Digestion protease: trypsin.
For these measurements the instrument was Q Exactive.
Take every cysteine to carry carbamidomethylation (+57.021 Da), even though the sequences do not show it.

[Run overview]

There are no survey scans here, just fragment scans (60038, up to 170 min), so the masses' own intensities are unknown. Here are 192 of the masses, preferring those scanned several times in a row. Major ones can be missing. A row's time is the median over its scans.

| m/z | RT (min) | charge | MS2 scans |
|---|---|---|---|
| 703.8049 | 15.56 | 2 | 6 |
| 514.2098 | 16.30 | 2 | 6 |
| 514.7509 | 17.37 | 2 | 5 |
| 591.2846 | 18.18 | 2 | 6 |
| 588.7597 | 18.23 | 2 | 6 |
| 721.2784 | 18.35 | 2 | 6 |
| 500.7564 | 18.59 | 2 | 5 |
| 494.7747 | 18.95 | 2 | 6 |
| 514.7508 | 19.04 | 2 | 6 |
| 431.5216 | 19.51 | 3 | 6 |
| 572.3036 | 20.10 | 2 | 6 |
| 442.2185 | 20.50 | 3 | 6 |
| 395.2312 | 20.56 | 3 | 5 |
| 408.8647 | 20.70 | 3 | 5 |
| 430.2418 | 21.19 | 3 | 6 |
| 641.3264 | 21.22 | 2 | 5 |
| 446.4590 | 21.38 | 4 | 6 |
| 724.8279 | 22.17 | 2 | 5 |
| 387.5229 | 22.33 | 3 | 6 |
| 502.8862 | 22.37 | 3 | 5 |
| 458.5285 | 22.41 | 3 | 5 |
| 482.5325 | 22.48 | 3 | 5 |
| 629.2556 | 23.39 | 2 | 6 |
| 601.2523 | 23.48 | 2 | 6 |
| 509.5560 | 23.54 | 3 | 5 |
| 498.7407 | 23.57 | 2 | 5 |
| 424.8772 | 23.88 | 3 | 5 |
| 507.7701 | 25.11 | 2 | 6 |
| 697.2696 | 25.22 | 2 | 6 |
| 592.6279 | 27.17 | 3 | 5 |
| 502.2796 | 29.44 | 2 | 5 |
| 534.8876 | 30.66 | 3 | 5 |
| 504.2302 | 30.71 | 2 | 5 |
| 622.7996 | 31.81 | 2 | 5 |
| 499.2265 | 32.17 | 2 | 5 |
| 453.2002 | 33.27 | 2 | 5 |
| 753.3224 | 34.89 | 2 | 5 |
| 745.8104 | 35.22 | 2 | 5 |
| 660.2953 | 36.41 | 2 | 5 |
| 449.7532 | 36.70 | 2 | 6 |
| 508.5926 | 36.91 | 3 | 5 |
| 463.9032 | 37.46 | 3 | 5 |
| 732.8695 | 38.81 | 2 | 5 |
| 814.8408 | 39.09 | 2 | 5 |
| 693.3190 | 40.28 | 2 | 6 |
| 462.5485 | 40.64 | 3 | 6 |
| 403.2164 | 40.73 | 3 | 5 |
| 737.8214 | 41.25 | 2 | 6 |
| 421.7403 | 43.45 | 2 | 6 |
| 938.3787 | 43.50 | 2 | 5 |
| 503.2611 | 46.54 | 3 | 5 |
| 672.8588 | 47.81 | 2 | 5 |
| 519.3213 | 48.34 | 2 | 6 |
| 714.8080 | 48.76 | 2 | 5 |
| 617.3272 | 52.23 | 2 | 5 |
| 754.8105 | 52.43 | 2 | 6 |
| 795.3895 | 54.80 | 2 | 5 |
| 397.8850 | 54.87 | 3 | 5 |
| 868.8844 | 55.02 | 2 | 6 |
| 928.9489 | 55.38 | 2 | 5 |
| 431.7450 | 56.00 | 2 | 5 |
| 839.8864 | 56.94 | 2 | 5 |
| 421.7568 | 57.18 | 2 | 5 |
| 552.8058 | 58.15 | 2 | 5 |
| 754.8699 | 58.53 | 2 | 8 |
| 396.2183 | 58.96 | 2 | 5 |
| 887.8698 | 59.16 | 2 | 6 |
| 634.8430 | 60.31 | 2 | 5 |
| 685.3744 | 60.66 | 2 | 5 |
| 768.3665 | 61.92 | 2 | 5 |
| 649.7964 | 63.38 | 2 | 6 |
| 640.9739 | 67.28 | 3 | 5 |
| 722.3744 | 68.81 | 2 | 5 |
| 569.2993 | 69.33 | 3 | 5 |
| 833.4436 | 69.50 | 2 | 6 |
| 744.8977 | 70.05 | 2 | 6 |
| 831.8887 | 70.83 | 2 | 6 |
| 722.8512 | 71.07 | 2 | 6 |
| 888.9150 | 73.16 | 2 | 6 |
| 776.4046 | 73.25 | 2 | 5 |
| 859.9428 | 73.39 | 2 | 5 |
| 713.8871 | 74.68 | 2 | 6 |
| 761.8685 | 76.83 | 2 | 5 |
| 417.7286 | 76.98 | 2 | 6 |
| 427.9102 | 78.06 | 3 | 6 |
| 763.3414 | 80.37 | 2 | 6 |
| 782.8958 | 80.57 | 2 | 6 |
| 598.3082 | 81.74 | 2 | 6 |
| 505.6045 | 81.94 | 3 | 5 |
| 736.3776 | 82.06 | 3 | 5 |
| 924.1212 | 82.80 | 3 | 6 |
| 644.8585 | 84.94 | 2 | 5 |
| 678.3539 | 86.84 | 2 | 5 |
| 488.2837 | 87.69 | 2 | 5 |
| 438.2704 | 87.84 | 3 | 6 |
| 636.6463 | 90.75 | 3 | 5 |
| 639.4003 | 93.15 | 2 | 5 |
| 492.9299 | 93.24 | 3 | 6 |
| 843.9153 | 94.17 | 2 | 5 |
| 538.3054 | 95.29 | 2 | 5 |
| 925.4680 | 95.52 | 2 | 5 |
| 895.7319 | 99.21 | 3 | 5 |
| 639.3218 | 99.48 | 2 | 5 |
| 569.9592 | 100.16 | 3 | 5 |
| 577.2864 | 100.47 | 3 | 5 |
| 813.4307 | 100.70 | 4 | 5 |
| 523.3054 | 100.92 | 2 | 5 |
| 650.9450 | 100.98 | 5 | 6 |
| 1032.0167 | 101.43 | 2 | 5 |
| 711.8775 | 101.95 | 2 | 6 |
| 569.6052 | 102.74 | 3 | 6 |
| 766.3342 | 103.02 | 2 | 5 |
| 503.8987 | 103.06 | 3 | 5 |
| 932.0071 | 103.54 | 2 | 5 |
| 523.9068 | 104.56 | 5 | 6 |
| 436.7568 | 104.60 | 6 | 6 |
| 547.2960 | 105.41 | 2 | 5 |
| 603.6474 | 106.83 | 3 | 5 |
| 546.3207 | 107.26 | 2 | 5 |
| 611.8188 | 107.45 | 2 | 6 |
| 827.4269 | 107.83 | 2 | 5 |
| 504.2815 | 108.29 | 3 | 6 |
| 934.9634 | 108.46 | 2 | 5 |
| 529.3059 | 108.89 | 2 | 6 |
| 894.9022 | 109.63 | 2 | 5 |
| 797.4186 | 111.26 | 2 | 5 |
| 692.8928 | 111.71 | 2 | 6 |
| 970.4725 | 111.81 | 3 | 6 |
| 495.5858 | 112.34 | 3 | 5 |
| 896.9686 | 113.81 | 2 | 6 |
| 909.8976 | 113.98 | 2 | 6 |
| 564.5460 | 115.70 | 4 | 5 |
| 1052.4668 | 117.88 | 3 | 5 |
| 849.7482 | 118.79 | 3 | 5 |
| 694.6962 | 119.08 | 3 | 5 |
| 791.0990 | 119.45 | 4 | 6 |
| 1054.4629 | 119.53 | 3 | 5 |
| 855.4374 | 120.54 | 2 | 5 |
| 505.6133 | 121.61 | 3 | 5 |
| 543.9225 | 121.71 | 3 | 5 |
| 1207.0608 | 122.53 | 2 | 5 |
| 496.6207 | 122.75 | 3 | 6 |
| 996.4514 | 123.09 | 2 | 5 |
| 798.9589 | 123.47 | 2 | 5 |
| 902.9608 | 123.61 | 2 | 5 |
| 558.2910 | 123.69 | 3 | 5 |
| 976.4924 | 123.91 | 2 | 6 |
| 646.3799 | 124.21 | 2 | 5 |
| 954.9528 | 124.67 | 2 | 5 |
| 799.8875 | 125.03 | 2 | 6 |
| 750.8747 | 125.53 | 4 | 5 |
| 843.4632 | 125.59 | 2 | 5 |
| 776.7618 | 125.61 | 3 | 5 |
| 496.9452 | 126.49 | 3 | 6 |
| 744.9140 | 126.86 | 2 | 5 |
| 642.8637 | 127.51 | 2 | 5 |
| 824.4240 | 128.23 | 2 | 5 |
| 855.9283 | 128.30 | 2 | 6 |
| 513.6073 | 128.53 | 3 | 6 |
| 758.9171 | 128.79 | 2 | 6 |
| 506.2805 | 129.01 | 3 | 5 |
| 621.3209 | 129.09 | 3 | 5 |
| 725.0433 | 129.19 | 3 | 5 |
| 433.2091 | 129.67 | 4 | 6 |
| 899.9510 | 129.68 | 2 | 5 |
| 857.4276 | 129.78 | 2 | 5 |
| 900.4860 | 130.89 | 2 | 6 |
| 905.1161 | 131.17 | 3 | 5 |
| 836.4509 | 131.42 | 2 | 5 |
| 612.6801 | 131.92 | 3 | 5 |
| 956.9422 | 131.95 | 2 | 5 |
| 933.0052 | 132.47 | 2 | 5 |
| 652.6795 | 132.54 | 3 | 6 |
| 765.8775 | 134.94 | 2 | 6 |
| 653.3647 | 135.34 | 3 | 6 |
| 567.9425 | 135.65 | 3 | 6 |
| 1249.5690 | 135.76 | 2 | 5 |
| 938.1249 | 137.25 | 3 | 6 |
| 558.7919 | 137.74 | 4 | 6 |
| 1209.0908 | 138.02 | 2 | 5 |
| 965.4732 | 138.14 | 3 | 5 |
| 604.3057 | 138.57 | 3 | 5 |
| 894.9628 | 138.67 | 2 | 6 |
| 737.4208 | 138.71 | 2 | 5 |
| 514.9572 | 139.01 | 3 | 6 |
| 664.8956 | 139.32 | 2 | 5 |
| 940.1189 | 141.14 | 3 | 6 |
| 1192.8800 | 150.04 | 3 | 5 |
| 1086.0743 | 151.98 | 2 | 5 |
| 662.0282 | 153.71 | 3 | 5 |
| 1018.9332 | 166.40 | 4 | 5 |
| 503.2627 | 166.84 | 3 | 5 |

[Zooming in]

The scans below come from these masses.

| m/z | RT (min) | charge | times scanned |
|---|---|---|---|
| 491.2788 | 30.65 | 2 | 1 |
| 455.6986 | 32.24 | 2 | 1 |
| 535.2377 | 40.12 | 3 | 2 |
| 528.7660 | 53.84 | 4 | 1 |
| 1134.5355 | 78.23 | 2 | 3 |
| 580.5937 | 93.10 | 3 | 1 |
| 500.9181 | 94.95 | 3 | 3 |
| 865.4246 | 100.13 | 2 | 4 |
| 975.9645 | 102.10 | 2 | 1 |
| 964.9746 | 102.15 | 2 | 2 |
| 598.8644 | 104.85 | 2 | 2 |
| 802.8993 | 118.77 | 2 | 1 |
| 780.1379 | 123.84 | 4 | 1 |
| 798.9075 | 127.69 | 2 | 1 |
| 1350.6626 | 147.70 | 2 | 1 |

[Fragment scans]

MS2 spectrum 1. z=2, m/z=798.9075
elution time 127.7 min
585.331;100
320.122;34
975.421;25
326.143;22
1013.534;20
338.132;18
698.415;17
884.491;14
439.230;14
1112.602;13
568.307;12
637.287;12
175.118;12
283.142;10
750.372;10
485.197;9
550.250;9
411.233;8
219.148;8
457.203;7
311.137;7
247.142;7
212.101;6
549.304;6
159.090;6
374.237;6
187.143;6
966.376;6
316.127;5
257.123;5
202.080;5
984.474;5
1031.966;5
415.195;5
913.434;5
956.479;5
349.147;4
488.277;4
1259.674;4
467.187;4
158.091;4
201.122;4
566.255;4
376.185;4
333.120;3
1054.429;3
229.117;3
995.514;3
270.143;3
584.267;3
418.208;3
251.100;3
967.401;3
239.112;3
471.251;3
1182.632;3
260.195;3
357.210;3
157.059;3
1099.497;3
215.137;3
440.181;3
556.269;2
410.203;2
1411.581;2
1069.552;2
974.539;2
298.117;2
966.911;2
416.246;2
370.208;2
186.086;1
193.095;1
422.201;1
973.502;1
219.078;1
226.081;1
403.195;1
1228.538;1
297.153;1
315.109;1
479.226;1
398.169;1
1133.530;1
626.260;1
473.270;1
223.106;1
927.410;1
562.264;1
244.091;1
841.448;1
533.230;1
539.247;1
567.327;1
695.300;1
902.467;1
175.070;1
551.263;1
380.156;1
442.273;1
Annotation: 157.059: b2-H2O, 159.090: imm W, 175.070: b2, 201.122: internal-VE-CO, 212.101: internal-PN, 219.148: internal-FV-CO, 223.106: internal-SY-CO, 229.117: internal-VE, 247.142: internal-FV, 251.100: internal-SY, 260.195: y2, 283.142: internal-YF-CO, 298.117: internal-EW-H2O, 311.137: internal-YF, 316.127: internal-EW, 320.122: b3-H2O, 326.143: internal-PNN, 338.132: b3, 357.210: y3-NH3, 374.237: y3, 376.185: internal-FVE, 380.156: internal-SYF-H2O, 398.169: internal-SYF, 410.203: internal-YFV, 415.195: internal-VEW, 439.230: internal-IPNN, 457.203: a4, 467.187: b4-H2O, 471.251: y4-NH3, 485.197: b4, 488.277: y4, 539.247: internal-YFVE, 556.269: a5, 562.264: internal-FVEW, 566.255: b5-H2O, 568.307: y5-NH3, 584.267: b5, 585.331: y5, 695.300: b6-H2O, 698.415: y6, 884.491: y7, 1013.534: y8, 1112.602: y9, 1259.674: y10
ID: SSYFVEWIPNNIK
Confidence in the match: probable, 95%
Close rivals: nothing close

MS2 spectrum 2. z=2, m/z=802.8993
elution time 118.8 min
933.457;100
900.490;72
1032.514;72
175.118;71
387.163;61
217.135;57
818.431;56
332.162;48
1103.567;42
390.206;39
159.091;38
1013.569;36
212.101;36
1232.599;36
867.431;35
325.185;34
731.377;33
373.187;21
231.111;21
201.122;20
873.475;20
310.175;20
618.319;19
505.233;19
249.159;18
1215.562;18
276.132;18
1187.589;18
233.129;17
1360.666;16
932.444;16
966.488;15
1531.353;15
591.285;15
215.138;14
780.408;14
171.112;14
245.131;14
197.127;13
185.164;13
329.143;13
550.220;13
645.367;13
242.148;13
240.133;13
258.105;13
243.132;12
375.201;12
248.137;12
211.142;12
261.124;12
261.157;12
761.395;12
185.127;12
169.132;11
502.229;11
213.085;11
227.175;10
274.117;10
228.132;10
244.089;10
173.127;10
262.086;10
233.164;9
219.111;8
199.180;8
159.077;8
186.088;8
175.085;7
Annotation: 175.118: y1, 217.135: a2, 245.131: b2, 329.143: internal-QEA, 373.187: b3, 390.206: y3, 502.229: b4, 505.233: y4, 618.319: y5, 818.431: y7, 933.457: y8, 1032.514: y9, 1103.567: y10, 1232.599: y11, 1360.666: y12
ID: MLQEAVDSLLDNTR
Confidence in the match: confident, 99%
Close rivals: nothing close

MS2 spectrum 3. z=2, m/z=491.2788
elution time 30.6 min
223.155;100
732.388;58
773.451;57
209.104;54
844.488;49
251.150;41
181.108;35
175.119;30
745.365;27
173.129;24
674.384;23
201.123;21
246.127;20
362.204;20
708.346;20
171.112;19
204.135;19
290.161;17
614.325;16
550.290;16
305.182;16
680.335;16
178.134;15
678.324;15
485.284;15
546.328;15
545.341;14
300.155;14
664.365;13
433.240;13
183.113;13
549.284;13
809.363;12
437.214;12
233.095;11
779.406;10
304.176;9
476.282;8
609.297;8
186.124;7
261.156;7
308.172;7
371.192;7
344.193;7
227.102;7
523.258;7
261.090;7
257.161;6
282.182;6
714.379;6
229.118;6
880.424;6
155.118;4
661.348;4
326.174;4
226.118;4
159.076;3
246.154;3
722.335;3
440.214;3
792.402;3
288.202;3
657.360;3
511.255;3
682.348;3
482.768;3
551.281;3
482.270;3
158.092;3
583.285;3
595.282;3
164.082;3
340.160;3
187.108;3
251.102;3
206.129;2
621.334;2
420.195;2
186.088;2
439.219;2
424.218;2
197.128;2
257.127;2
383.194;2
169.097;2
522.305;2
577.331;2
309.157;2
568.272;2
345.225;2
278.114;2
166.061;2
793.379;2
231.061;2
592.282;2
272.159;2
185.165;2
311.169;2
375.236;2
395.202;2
Annotation: 158.092: y1-NH3, 175.119: y1, 181.108: a2, 209.104: b2, 257.161: y2-NH3, 272.159: internal-ASI, 290.161: b3-H2O, 300.155: internal-AVE, 308.172: b3, 371.192: internal-AVEA, 437.214: b4, 482.270: precursor-H2O(2+), 482.768: precursor-NH3(2+), 545.341: y5, 595.282: b6, 657.360: y6-NH3, 674.384: y6, 773.451: y7, 844.488: y8
ID: HAVEASIVR
Confidence in the match: confident, 99%
Close rivals: nothing close

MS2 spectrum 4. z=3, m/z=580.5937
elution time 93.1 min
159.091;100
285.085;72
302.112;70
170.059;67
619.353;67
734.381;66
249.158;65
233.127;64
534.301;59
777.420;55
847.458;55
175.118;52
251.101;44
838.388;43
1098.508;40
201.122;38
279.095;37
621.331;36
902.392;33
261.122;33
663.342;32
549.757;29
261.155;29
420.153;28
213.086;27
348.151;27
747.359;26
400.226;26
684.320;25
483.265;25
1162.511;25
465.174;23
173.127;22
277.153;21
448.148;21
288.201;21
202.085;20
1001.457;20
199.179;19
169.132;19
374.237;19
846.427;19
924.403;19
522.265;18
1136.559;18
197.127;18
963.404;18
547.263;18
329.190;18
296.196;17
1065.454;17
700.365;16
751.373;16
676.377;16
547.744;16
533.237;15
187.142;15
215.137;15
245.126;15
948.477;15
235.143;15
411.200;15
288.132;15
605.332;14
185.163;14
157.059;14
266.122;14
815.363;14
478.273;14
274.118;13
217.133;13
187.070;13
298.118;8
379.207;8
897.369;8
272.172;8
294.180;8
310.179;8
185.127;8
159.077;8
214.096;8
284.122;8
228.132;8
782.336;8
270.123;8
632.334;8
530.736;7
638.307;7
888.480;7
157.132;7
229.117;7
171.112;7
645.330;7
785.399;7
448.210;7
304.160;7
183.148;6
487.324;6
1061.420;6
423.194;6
Annotation: 159.091: imm W, 175.118: y1, 272.172: y2, 274.118: a2, 302.112: b2, 329.190: y3, 348.151: internal-PYS, 400.226: y4, 465.174: b3, 483.265: y5-CH4SO, 533.237: y9(2+), 547.263: y5, 638.307: y11(2+), 684.320: y6, 815.363: y7, 902.392: y8, 1001.457: y9-CH4SO, 1065.454: y9, 1098.508: y10-CH4SO, 1162.511: y10
ID: WDYLPYSMHM[Oxidation]AGPR
Confidence in the match: confident, 99%
Close rivals: nothing close

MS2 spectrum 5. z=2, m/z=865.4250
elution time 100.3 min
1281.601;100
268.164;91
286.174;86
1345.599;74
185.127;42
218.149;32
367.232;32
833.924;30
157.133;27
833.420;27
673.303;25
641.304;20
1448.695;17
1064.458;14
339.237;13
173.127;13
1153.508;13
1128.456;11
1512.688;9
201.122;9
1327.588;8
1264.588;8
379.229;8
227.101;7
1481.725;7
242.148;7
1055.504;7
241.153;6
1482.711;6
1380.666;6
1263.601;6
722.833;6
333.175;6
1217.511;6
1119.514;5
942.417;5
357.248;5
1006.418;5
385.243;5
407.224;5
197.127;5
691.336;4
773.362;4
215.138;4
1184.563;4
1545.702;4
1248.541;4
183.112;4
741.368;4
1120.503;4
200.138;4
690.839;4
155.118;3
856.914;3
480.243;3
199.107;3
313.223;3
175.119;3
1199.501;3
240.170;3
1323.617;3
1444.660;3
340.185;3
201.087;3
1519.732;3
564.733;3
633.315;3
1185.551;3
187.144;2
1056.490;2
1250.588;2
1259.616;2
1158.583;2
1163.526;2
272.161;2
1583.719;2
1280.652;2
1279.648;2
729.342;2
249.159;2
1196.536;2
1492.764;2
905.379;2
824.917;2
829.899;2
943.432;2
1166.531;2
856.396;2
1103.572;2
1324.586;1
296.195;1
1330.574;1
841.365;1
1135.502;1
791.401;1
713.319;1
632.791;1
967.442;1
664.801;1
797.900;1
Annotation: -
ID: no confident match

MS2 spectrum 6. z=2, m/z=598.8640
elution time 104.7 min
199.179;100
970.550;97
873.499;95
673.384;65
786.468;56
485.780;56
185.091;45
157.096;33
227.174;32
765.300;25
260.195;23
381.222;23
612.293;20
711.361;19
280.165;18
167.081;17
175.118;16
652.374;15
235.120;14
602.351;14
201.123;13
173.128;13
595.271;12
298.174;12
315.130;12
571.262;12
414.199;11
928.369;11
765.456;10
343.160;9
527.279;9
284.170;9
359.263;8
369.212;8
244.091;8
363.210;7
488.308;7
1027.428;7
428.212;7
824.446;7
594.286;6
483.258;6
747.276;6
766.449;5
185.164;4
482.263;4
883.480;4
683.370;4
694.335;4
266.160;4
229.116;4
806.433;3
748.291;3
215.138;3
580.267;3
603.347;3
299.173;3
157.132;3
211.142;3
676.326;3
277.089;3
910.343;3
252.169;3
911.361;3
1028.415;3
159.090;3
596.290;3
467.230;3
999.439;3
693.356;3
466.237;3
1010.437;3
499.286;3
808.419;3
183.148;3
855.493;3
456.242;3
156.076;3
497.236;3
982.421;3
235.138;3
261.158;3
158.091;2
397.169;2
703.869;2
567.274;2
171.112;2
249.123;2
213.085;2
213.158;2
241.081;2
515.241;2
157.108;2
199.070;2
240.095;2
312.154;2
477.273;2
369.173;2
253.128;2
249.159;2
Annotation: 157.096: internal-PS-CO, 167.081: internal-PS-H2O, 173.128: internal-SI-CO, 183.148: internal-LP-CO, 185.091: internal-PS, 185.164: internal-VL-CO, 199.179: a2, 201.123: internal-SI, 211.142: internal-LP, 213.158: internal-VL, 227.174: b2, 229.116: internal-EV, 244.091: internal-NE, 260.195: y2, 280.165: internal-LPS-H2O, 298.174: internal-LPS, 315.130: internal-ANE, 343.160: internal-NEV, 359.263: y3, 369.212: internal-PSIA, 414.199: internal-ANEV, 428.212: internal-IANE, 456.242: internal-NEVL, 485.780: y9(2+), 488.308: y4, 602.351: y5, 612.293: internal-PSIANE, 673.384: y6, 786.468: y7, 855.493: y8-H2O, 873.499: y8, 970.550: y9
ID: ILPSIANEVLK
Confidence in the match: confident, 99%
Close rivals: nothing close

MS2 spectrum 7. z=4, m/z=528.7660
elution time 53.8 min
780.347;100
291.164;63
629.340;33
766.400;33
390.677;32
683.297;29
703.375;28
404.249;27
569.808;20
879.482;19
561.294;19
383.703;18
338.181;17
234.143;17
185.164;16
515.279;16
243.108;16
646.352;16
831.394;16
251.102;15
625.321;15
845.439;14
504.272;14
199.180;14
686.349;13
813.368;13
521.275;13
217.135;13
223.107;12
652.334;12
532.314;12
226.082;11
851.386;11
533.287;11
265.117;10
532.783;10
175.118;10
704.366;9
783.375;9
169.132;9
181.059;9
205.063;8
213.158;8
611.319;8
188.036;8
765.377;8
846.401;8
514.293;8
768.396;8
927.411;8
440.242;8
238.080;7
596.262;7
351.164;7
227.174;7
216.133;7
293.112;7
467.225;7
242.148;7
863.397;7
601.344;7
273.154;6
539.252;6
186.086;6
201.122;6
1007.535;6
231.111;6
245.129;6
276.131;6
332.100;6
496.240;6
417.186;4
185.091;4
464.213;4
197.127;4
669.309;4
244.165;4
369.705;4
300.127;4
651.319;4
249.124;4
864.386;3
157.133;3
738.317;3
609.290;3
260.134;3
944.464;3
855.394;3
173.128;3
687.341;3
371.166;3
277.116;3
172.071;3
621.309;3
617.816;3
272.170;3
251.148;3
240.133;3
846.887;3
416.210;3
Annotation: 216.133: y2-H2O, 234.143: y2, 243.108: internal-QGG, 273.154: y3-H2O, 291.164: y3, 300.127: internal-GNQ, 332.100: internal-CGN, 371.166: internal-QGGQ, 404.249: y4, 417.186: b3, 440.242: b7(2+), 496.240: y9(2+), 504.272: b8(2+), 514.293: y5-H2O, 515.279: y5-NH3, 532.314: y5, 532.783: b9(2+), 533.287: b9(2+) iso1, 561.294: b10(2+), 625.321: b11(2+), 646.352: y6, 686.349: y7-NH3, 703.375: y7, 783.375: y15-NH3(2+), 846.401: b15-NH3(2+), 863.397: y8, 879.482: b7, 1007.535: b8
ID: MREILHVQGGQCGNQIGSK
Confidence in the match: confident, 99%
Close rivals: nothing close

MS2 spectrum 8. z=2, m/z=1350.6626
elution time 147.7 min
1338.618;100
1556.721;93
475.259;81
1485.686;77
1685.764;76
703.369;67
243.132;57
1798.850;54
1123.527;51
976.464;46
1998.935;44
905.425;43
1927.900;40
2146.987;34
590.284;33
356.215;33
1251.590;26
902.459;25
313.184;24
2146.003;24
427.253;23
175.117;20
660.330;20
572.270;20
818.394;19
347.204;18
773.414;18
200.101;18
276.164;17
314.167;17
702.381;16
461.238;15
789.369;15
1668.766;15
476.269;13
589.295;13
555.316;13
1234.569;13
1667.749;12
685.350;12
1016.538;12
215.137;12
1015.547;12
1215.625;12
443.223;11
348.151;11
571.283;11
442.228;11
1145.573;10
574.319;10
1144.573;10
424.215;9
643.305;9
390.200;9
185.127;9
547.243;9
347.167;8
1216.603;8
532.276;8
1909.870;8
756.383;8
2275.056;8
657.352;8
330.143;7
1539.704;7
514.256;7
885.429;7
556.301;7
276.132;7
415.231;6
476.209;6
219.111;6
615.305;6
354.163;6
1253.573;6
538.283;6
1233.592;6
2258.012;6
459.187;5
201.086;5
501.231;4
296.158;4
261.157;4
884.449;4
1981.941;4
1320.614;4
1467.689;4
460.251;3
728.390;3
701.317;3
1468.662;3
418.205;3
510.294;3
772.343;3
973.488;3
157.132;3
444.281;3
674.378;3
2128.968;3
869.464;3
Annotation: 157.132: internal-LA-CO, 175.117: y1, 185.127: internal-LA, 200.101: internal-AQ, 201.086: internal-AE, 215.137: a2, 219.111: internal-FA, 243.132: b2, 276.132: internal-QF, 276.164: y2, 296.158: internal-ELA-H2O, 313.184: internal-LAQ, 314.167: internal-ELA, 330.143: internal-FAE-H2O, 347.167: internal-AQF, 347.204: y3, 348.151: internal-FAE, 356.215: b3, 418.205: internal-AQFA, 427.253: b4, 442.228: internal-ELAQ, 460.251: internal-LAQF, 461.238: internal-FAEL, 475.259: y4, 476.209: internal-QFAE, 538.283: b5-NH3, 555.316: b5, 572.270: y5-H2O, 590.284: y5, 674.378: a6, 685.350: b6-NH3, 702.381: b6, 703.369: y6, 756.383: b7-NH3, 773.414: b7, 818.394: y7, 884.449: b8-H2O, 885.429: b8-NH3, 902.459: b8, 905.425: y8, 976.464: y9, 1015.547: b9, 1123.527: y10, 1144.573: b10, 1145.573: b10 iso1, 1215.625: b11, 1234.569: y11-NH3, 1251.590: y11, 1320.614: y12-H2O, 1338.618: y12, 1467.689: y13-H2O, 1468.662: y13-NH3, 1485.686: y13, 1539.704: y14-NH3, 1556.721: y14, 1667.749: y15-H2O, 1668.766: y15-H2O iso1, 1685.764: y15, 1798.850: y16, 1909.870: y17-H2O, 1927.900: y17, 1998.935: y18, 2128.968: y19-NH3, 2146.003: y19
ID: LELAQFAELEAFSQFASDLDQATR
Confidence in the match: confident, 99%
Close rivals: nothing close

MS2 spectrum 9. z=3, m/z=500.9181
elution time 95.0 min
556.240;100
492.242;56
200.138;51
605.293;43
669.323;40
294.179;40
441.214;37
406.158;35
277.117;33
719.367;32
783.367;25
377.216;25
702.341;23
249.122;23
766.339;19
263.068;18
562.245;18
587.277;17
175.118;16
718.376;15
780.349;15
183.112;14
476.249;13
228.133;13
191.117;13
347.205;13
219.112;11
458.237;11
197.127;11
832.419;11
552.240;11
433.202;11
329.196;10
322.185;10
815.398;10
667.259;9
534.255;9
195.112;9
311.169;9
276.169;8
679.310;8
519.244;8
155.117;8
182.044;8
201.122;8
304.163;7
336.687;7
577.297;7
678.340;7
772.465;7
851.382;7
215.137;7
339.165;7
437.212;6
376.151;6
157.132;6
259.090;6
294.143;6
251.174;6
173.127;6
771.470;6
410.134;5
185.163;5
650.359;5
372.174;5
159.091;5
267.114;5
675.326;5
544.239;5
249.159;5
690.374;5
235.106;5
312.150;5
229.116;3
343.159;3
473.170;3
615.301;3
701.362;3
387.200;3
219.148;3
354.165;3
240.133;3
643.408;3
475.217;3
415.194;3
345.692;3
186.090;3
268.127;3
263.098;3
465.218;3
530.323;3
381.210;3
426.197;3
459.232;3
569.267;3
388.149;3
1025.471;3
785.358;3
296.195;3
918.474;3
Annotation: 175.118: y1, 183.112: b2-NH3, 200.138: b2, 294.143: b5-H2O(2+), 311.169: y5(2+), 322.185: y2, 329.196: b3-H2O, 347.205: b3, 354.165: internal-EEL-H2O, 372.174: internal-EEL, 388.149: internal-FEE-H2O, 406.158: internal-FEE, 458.237: b4-H2O, 475.217: b8(2+), 476.249: b4, 519.244: internal-FEEL, 534.255: internal-KFEE, 577.297: a5, 587.277: b5-H2O, 605.293: b5, 690.374: a6, 718.376: b6
ID: AKFEELCADLFR with an M+2 precursor
Confidence in the match: confident, 99%
Close rivals: nothing close

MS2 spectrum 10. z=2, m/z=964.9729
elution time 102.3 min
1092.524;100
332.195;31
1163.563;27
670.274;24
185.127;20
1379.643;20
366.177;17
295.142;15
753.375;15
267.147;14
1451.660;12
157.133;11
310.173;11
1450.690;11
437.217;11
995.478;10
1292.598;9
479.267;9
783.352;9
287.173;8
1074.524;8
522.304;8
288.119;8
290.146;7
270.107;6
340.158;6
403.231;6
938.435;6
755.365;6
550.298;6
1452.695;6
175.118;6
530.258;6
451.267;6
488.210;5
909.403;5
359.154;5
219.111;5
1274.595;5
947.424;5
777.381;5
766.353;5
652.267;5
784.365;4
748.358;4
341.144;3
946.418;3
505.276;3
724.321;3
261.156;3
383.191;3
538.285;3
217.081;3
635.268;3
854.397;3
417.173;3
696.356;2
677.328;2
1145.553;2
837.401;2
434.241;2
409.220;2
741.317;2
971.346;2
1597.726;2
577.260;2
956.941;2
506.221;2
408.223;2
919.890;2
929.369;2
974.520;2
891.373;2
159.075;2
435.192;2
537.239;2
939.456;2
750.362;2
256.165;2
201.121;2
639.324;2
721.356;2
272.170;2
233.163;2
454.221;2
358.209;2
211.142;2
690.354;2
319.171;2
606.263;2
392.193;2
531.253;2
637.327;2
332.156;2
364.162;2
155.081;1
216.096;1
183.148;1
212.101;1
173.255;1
Annotation: 155.081: internal-PG, 157.133: a2, 159.075: internal-AS, 185.127: b2, 212.101: internal-PGG, 216.096: internal-GGT, 217.081: internal-SE, 219.111: internal-FA, 233.163: internal-IF-CO, 261.156: internal-IF, 267.147: internal-FF-CO, 270.107: internal-ASE-H2O, 288.119: internal-ASE, 295.142: internal-FF, 310.173: y2, 332.195: b3, 340.158: internal-PGGQ, 359.154: internal-ASEA, 366.177: internal-FFA, 408.223: internal-IFF, 451.267: a4, 479.267: b4, 522.304: a5, 538.285: y4, 550.298: b5, 637.327: b6, 639.324: y5, 696.356: y6, 748.358: b7-H2O, 753.375: y7, 837.401: b8, 938.435: y9, 995.478: y10, 1074.524: y11-H2O, 1092.524: y11, 1145.553: y12-H2O, 1163.563: y12, 1274.595: y13-H2O, 1292.598: y13, 1379.643: y14, 1450.690: y15, 1597.726: y16
ID: AIFFASEAPGGQGGTDIYK
Confidence in the match: confident, 99%
Close rivals: nothing close

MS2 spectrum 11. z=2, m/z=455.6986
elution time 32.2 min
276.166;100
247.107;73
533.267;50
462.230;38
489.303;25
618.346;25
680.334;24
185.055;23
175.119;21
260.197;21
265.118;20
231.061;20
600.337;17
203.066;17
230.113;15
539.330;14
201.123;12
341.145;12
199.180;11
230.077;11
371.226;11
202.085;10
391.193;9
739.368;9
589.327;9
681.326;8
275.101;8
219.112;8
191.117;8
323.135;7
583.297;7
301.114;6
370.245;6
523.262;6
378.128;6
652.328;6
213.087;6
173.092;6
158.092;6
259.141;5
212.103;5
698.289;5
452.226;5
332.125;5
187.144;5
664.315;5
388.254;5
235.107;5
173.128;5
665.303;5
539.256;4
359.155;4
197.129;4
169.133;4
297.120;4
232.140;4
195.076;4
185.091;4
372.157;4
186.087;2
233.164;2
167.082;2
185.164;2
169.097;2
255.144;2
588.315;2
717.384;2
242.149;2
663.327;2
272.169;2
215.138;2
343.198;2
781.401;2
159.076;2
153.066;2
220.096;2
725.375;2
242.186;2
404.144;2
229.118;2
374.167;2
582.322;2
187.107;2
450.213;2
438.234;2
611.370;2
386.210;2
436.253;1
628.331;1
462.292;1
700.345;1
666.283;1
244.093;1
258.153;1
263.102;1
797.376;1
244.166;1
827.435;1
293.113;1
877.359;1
Annotation: 158.092: y1-NH3, 175.119: y1, 203.066: a2, 231.061: b2, 258.153: y2-H2O, 259.141: y2-NH3, 276.166: y2, 359.155: internal-AADT, 374.167: y3-NH3, 378.128: b3, 391.193: y3, 462.230: y4, 533.267: y5, 680.334: y6
ID: DDFAADTR
Confidence in the match: probable, 95%
Close rivals: nothing close

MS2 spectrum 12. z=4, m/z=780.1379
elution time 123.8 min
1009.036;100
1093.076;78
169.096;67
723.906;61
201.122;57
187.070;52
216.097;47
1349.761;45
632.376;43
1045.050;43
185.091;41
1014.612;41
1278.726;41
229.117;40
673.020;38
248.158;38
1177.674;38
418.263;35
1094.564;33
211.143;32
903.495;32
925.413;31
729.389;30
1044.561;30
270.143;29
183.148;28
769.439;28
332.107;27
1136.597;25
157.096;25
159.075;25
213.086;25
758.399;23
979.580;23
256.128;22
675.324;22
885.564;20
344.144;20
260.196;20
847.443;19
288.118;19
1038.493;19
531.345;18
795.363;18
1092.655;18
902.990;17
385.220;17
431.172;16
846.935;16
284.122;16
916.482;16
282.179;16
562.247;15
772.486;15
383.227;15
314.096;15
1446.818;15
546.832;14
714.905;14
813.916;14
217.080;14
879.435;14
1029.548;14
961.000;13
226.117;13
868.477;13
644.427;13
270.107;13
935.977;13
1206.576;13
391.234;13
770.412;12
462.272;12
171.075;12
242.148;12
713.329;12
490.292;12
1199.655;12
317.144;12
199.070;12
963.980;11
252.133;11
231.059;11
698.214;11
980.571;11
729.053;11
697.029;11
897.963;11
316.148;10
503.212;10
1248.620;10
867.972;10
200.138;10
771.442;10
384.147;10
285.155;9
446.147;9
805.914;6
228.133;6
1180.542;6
Annotation: 159.075: a2, 187.070: b2, 242.148: internal-GLA, 256.128: internal-SPA, 260.196: y2, 270.107: b3-H2O, 284.122: internal-APD, 288.118: b3, 314.096: internal-TDD-H2O, 316.148: internal-DLS, 317.144: internal-TNT, 332.107: internal-TDD, 344.144: internal-DDL, 384.147: b4-H2O, 385.220: y7(2+), 391.234: y3, 431.172: internal-DDLS, 446.147: internal-NTDD, 462.272: y4, 490.292: y9(2+), 503.212: b5, 546.832: y10(2+), 632.376: y6, 673.020: y18(3+), 713.329: internal-PDAWSR, 729.053: y20(3+), 769.439: y7, 902.990: y16(2+), 903.495: y16(2+) iso1, 979.580: y9, 1009.036: y18(2+), 1044.561: y19(2+), 1092.655: y10, 1093.076: y20(2+), 1136.597: y21(2+)
ID: GETNTDDLSPAPDAWSRPDIPLHGLAMLK
Confidence in the match: confident, 99%
Close rivals: nothing close

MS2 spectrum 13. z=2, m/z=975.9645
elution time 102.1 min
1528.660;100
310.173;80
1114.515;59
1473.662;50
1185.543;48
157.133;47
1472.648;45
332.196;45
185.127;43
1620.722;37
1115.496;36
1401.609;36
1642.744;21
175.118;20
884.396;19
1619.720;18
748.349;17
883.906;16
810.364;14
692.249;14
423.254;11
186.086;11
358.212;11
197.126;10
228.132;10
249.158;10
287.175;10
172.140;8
Annotation: 157.133: a2, 185.127: b2, 186.086: internal-GQ, 310.173: y2, 332.196: b3, 423.254: y3, 748.349: b7-H2O, 810.364: y16(2+), 883.906: y17(2+), 1114.515: y11, 1185.543: y12, 1401.609: y14, 1472.648: y15, 1473.662: y15 iso1, 1528.660: b16, 1619.720: y16
ID: AIFFASEAPGGQGGTDIYK, carrying a sodium ion in place of a proton (+21.982 Da) at an undetermined site
Confidence in the match: possible, 40%
Close rivals: something unlisted (possible, 60%)

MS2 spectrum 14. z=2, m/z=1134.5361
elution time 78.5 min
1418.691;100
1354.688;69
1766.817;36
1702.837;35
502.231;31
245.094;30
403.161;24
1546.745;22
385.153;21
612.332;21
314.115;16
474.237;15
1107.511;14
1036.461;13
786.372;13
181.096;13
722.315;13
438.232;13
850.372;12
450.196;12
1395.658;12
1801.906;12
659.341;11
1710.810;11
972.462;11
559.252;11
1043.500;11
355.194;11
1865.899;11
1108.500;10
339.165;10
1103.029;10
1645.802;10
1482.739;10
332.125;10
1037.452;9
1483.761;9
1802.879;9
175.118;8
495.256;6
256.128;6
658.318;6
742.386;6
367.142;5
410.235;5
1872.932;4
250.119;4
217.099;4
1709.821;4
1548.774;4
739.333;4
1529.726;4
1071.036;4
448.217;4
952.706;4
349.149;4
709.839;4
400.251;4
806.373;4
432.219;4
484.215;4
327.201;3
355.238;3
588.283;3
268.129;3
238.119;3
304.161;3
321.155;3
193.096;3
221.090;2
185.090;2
Annotation: 175.118: y1, 181.096: b2-CH4SO, 185.090: internal-PS, 193.096: internal-GY-CO, 217.099: a2, 221.090: internal-GY, 238.119: internal-PSA-H2O, 245.094: b2, 256.128: internal-PSA, 268.129: b3-CH4SO, 304.161: y2, 314.115: b3-H2O, 332.125: b3, 339.165: b4-CH4SO, 349.149: internal-GYQ, 355.194: internal-PSAV, 385.153: b4-H2O, 403.161: b4, 432.219: y3, 438.232: b5-CH4SO, 448.217: internal-VGYQ, 474.237: a5, 484.215: b5-H2O, 495.256: b6-CH4SO, 502.231: b5, 559.252: b6, 658.318: b7-CH4SO, 659.341: y6, 709.839: y13(2+), 722.315: b7, 742.386: y7-CH4SO, 786.372: b8-CH4SO, 806.373: y7, 850.372: b8, 1036.461: y9, 1043.500: y10-CH4SO, 1107.511: y10, 1354.688: y13-CH4SO, 1418.691: y13, 1482.739: y14-CH4SO, 1529.726: y14-NH3, 1546.745: y14, 1645.802: y15-CH4SO, 1702.837: y16-CH4SO, 1709.821: y15, 1766.817: y16, 1801.906: y17-CH4SO, 1865.899: y17, 1872.932: y18-CH4SO
ID: M[Oxidation]PSAVGYQPTLATEM[Oxidation]GGLQER
Confidence in the match: confident, 99%
Close rivals: nothing close

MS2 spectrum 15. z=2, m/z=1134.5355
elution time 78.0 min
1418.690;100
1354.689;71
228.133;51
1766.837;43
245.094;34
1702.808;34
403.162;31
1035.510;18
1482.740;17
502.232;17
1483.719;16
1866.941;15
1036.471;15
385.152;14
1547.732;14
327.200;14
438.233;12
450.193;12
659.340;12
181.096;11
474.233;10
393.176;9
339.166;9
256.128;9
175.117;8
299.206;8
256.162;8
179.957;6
Annotation: 175.117: y1, 181.096: b2-CH4SO, 228.133: internal-AVG, 245.094: b2, 256.128: internal-PSA, 339.166: b4-CH4SO, 385.152: b4-H2O, 403.162: b4, 438.233: b5-CH4SO, 474.233: a5, 502.232: b5, 659.340: y6, 1036.471: y9, 1354.689: y13-CH4SO, 1418.690: y13, 1482.740: y14-CH4SO, 1766.837: y16
ID: M[Oxidation]PSAVGYQPTLATEM[Oxidation]GGLQER
Confidence in the match: unlikely, 35%
Close rivals: something unlisted (likely, 65%)

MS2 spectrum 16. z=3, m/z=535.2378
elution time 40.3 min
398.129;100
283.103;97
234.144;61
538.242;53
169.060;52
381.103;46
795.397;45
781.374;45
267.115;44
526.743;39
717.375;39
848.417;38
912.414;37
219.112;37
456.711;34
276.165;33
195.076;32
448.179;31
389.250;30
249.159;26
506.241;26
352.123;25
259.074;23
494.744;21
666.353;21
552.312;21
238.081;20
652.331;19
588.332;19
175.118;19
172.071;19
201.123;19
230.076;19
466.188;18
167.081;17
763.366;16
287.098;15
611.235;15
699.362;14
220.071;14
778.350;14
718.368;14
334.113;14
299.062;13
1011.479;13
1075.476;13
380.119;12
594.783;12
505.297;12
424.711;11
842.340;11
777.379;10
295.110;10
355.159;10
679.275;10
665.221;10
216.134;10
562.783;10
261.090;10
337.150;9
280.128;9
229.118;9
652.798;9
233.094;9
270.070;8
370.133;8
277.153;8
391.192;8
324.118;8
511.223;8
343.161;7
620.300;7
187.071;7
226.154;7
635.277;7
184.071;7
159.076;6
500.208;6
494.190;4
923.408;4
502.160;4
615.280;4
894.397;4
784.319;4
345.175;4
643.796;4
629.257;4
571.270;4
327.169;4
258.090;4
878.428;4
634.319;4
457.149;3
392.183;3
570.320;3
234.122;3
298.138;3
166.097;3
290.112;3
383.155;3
Annotation: 159.076: a2, 169.060: b2-H2O, 187.071: b2, 216.134: y2-H2O, 234.144: y2, 283.103: b3-H2O, 287.098: internal-GND, 343.161: internal-NDL, 345.175: y3-H2O, 391.192: y6(2+), 392.183: internal-DLY, 398.129: b4-H2O, 424.711: y7-CH4SO(2+), 456.711: y7(2+), 505.297: y4, 506.241: y8-CH4SO(2+), 538.242: y8(2+), 562.783: y9-CH4SO(2+), 588.332: y5-CH4SO, 594.783: y9(2+), 634.319: y5-H2O, 652.331: y5, 717.375: y6-CH4SO, 763.366: y6-H2O, 781.374: y6, 848.417: y7-CH4SO, 894.397: y7-H2O, 912.414: y7, 1011.479: y8-CH4SO, 1075.476: y8
ID: EGNDLYMEM[Oxidation]K[Methyl]ESK
Confidence in the match: likely, 65%
Close rivals: EGNDLYMEM[Oxidation]KE[Methyl]SK (unlikely, 25%)

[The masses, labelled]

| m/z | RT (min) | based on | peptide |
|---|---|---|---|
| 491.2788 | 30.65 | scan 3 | HAVEASIVR |
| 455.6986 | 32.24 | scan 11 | DDFAADTR |
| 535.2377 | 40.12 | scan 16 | EGNDLYMEM[Oxidation]K[Methyl]ESK (site uncertain) |
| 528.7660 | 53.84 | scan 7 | MREILHVQGGQCGNQIGSK |
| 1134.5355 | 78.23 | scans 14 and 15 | M[Oxidation]PSAVGYQPTLATEM[Oxidation]GGLQER |
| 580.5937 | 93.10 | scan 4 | WDYLPYSMHM[Oxidation]AGPR |
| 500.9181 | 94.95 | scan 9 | AKFEELCADLFR with an M+2 precursor |
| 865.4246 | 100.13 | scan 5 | not assigned |
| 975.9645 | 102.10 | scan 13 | AIFFASEAPGGQGGTDIYK and a sodium ion in place of a proton (+21.982 Da), position not fixed by the fragments (only a guess) |
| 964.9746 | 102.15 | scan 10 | AIFFASEAPGGQGGTDIYK |
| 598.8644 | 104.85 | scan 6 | ILPSIANEVLK |
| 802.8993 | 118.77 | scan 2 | MLQEAVDSLLDNTR |
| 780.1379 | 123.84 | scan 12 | GETNTDDLSPAPDAWSRPDIPLHGLAMLK |
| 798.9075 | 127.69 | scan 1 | SSYFVEWIPNNIK |
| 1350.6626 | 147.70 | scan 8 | LELAQFAELEAFSQFASDLDQATR |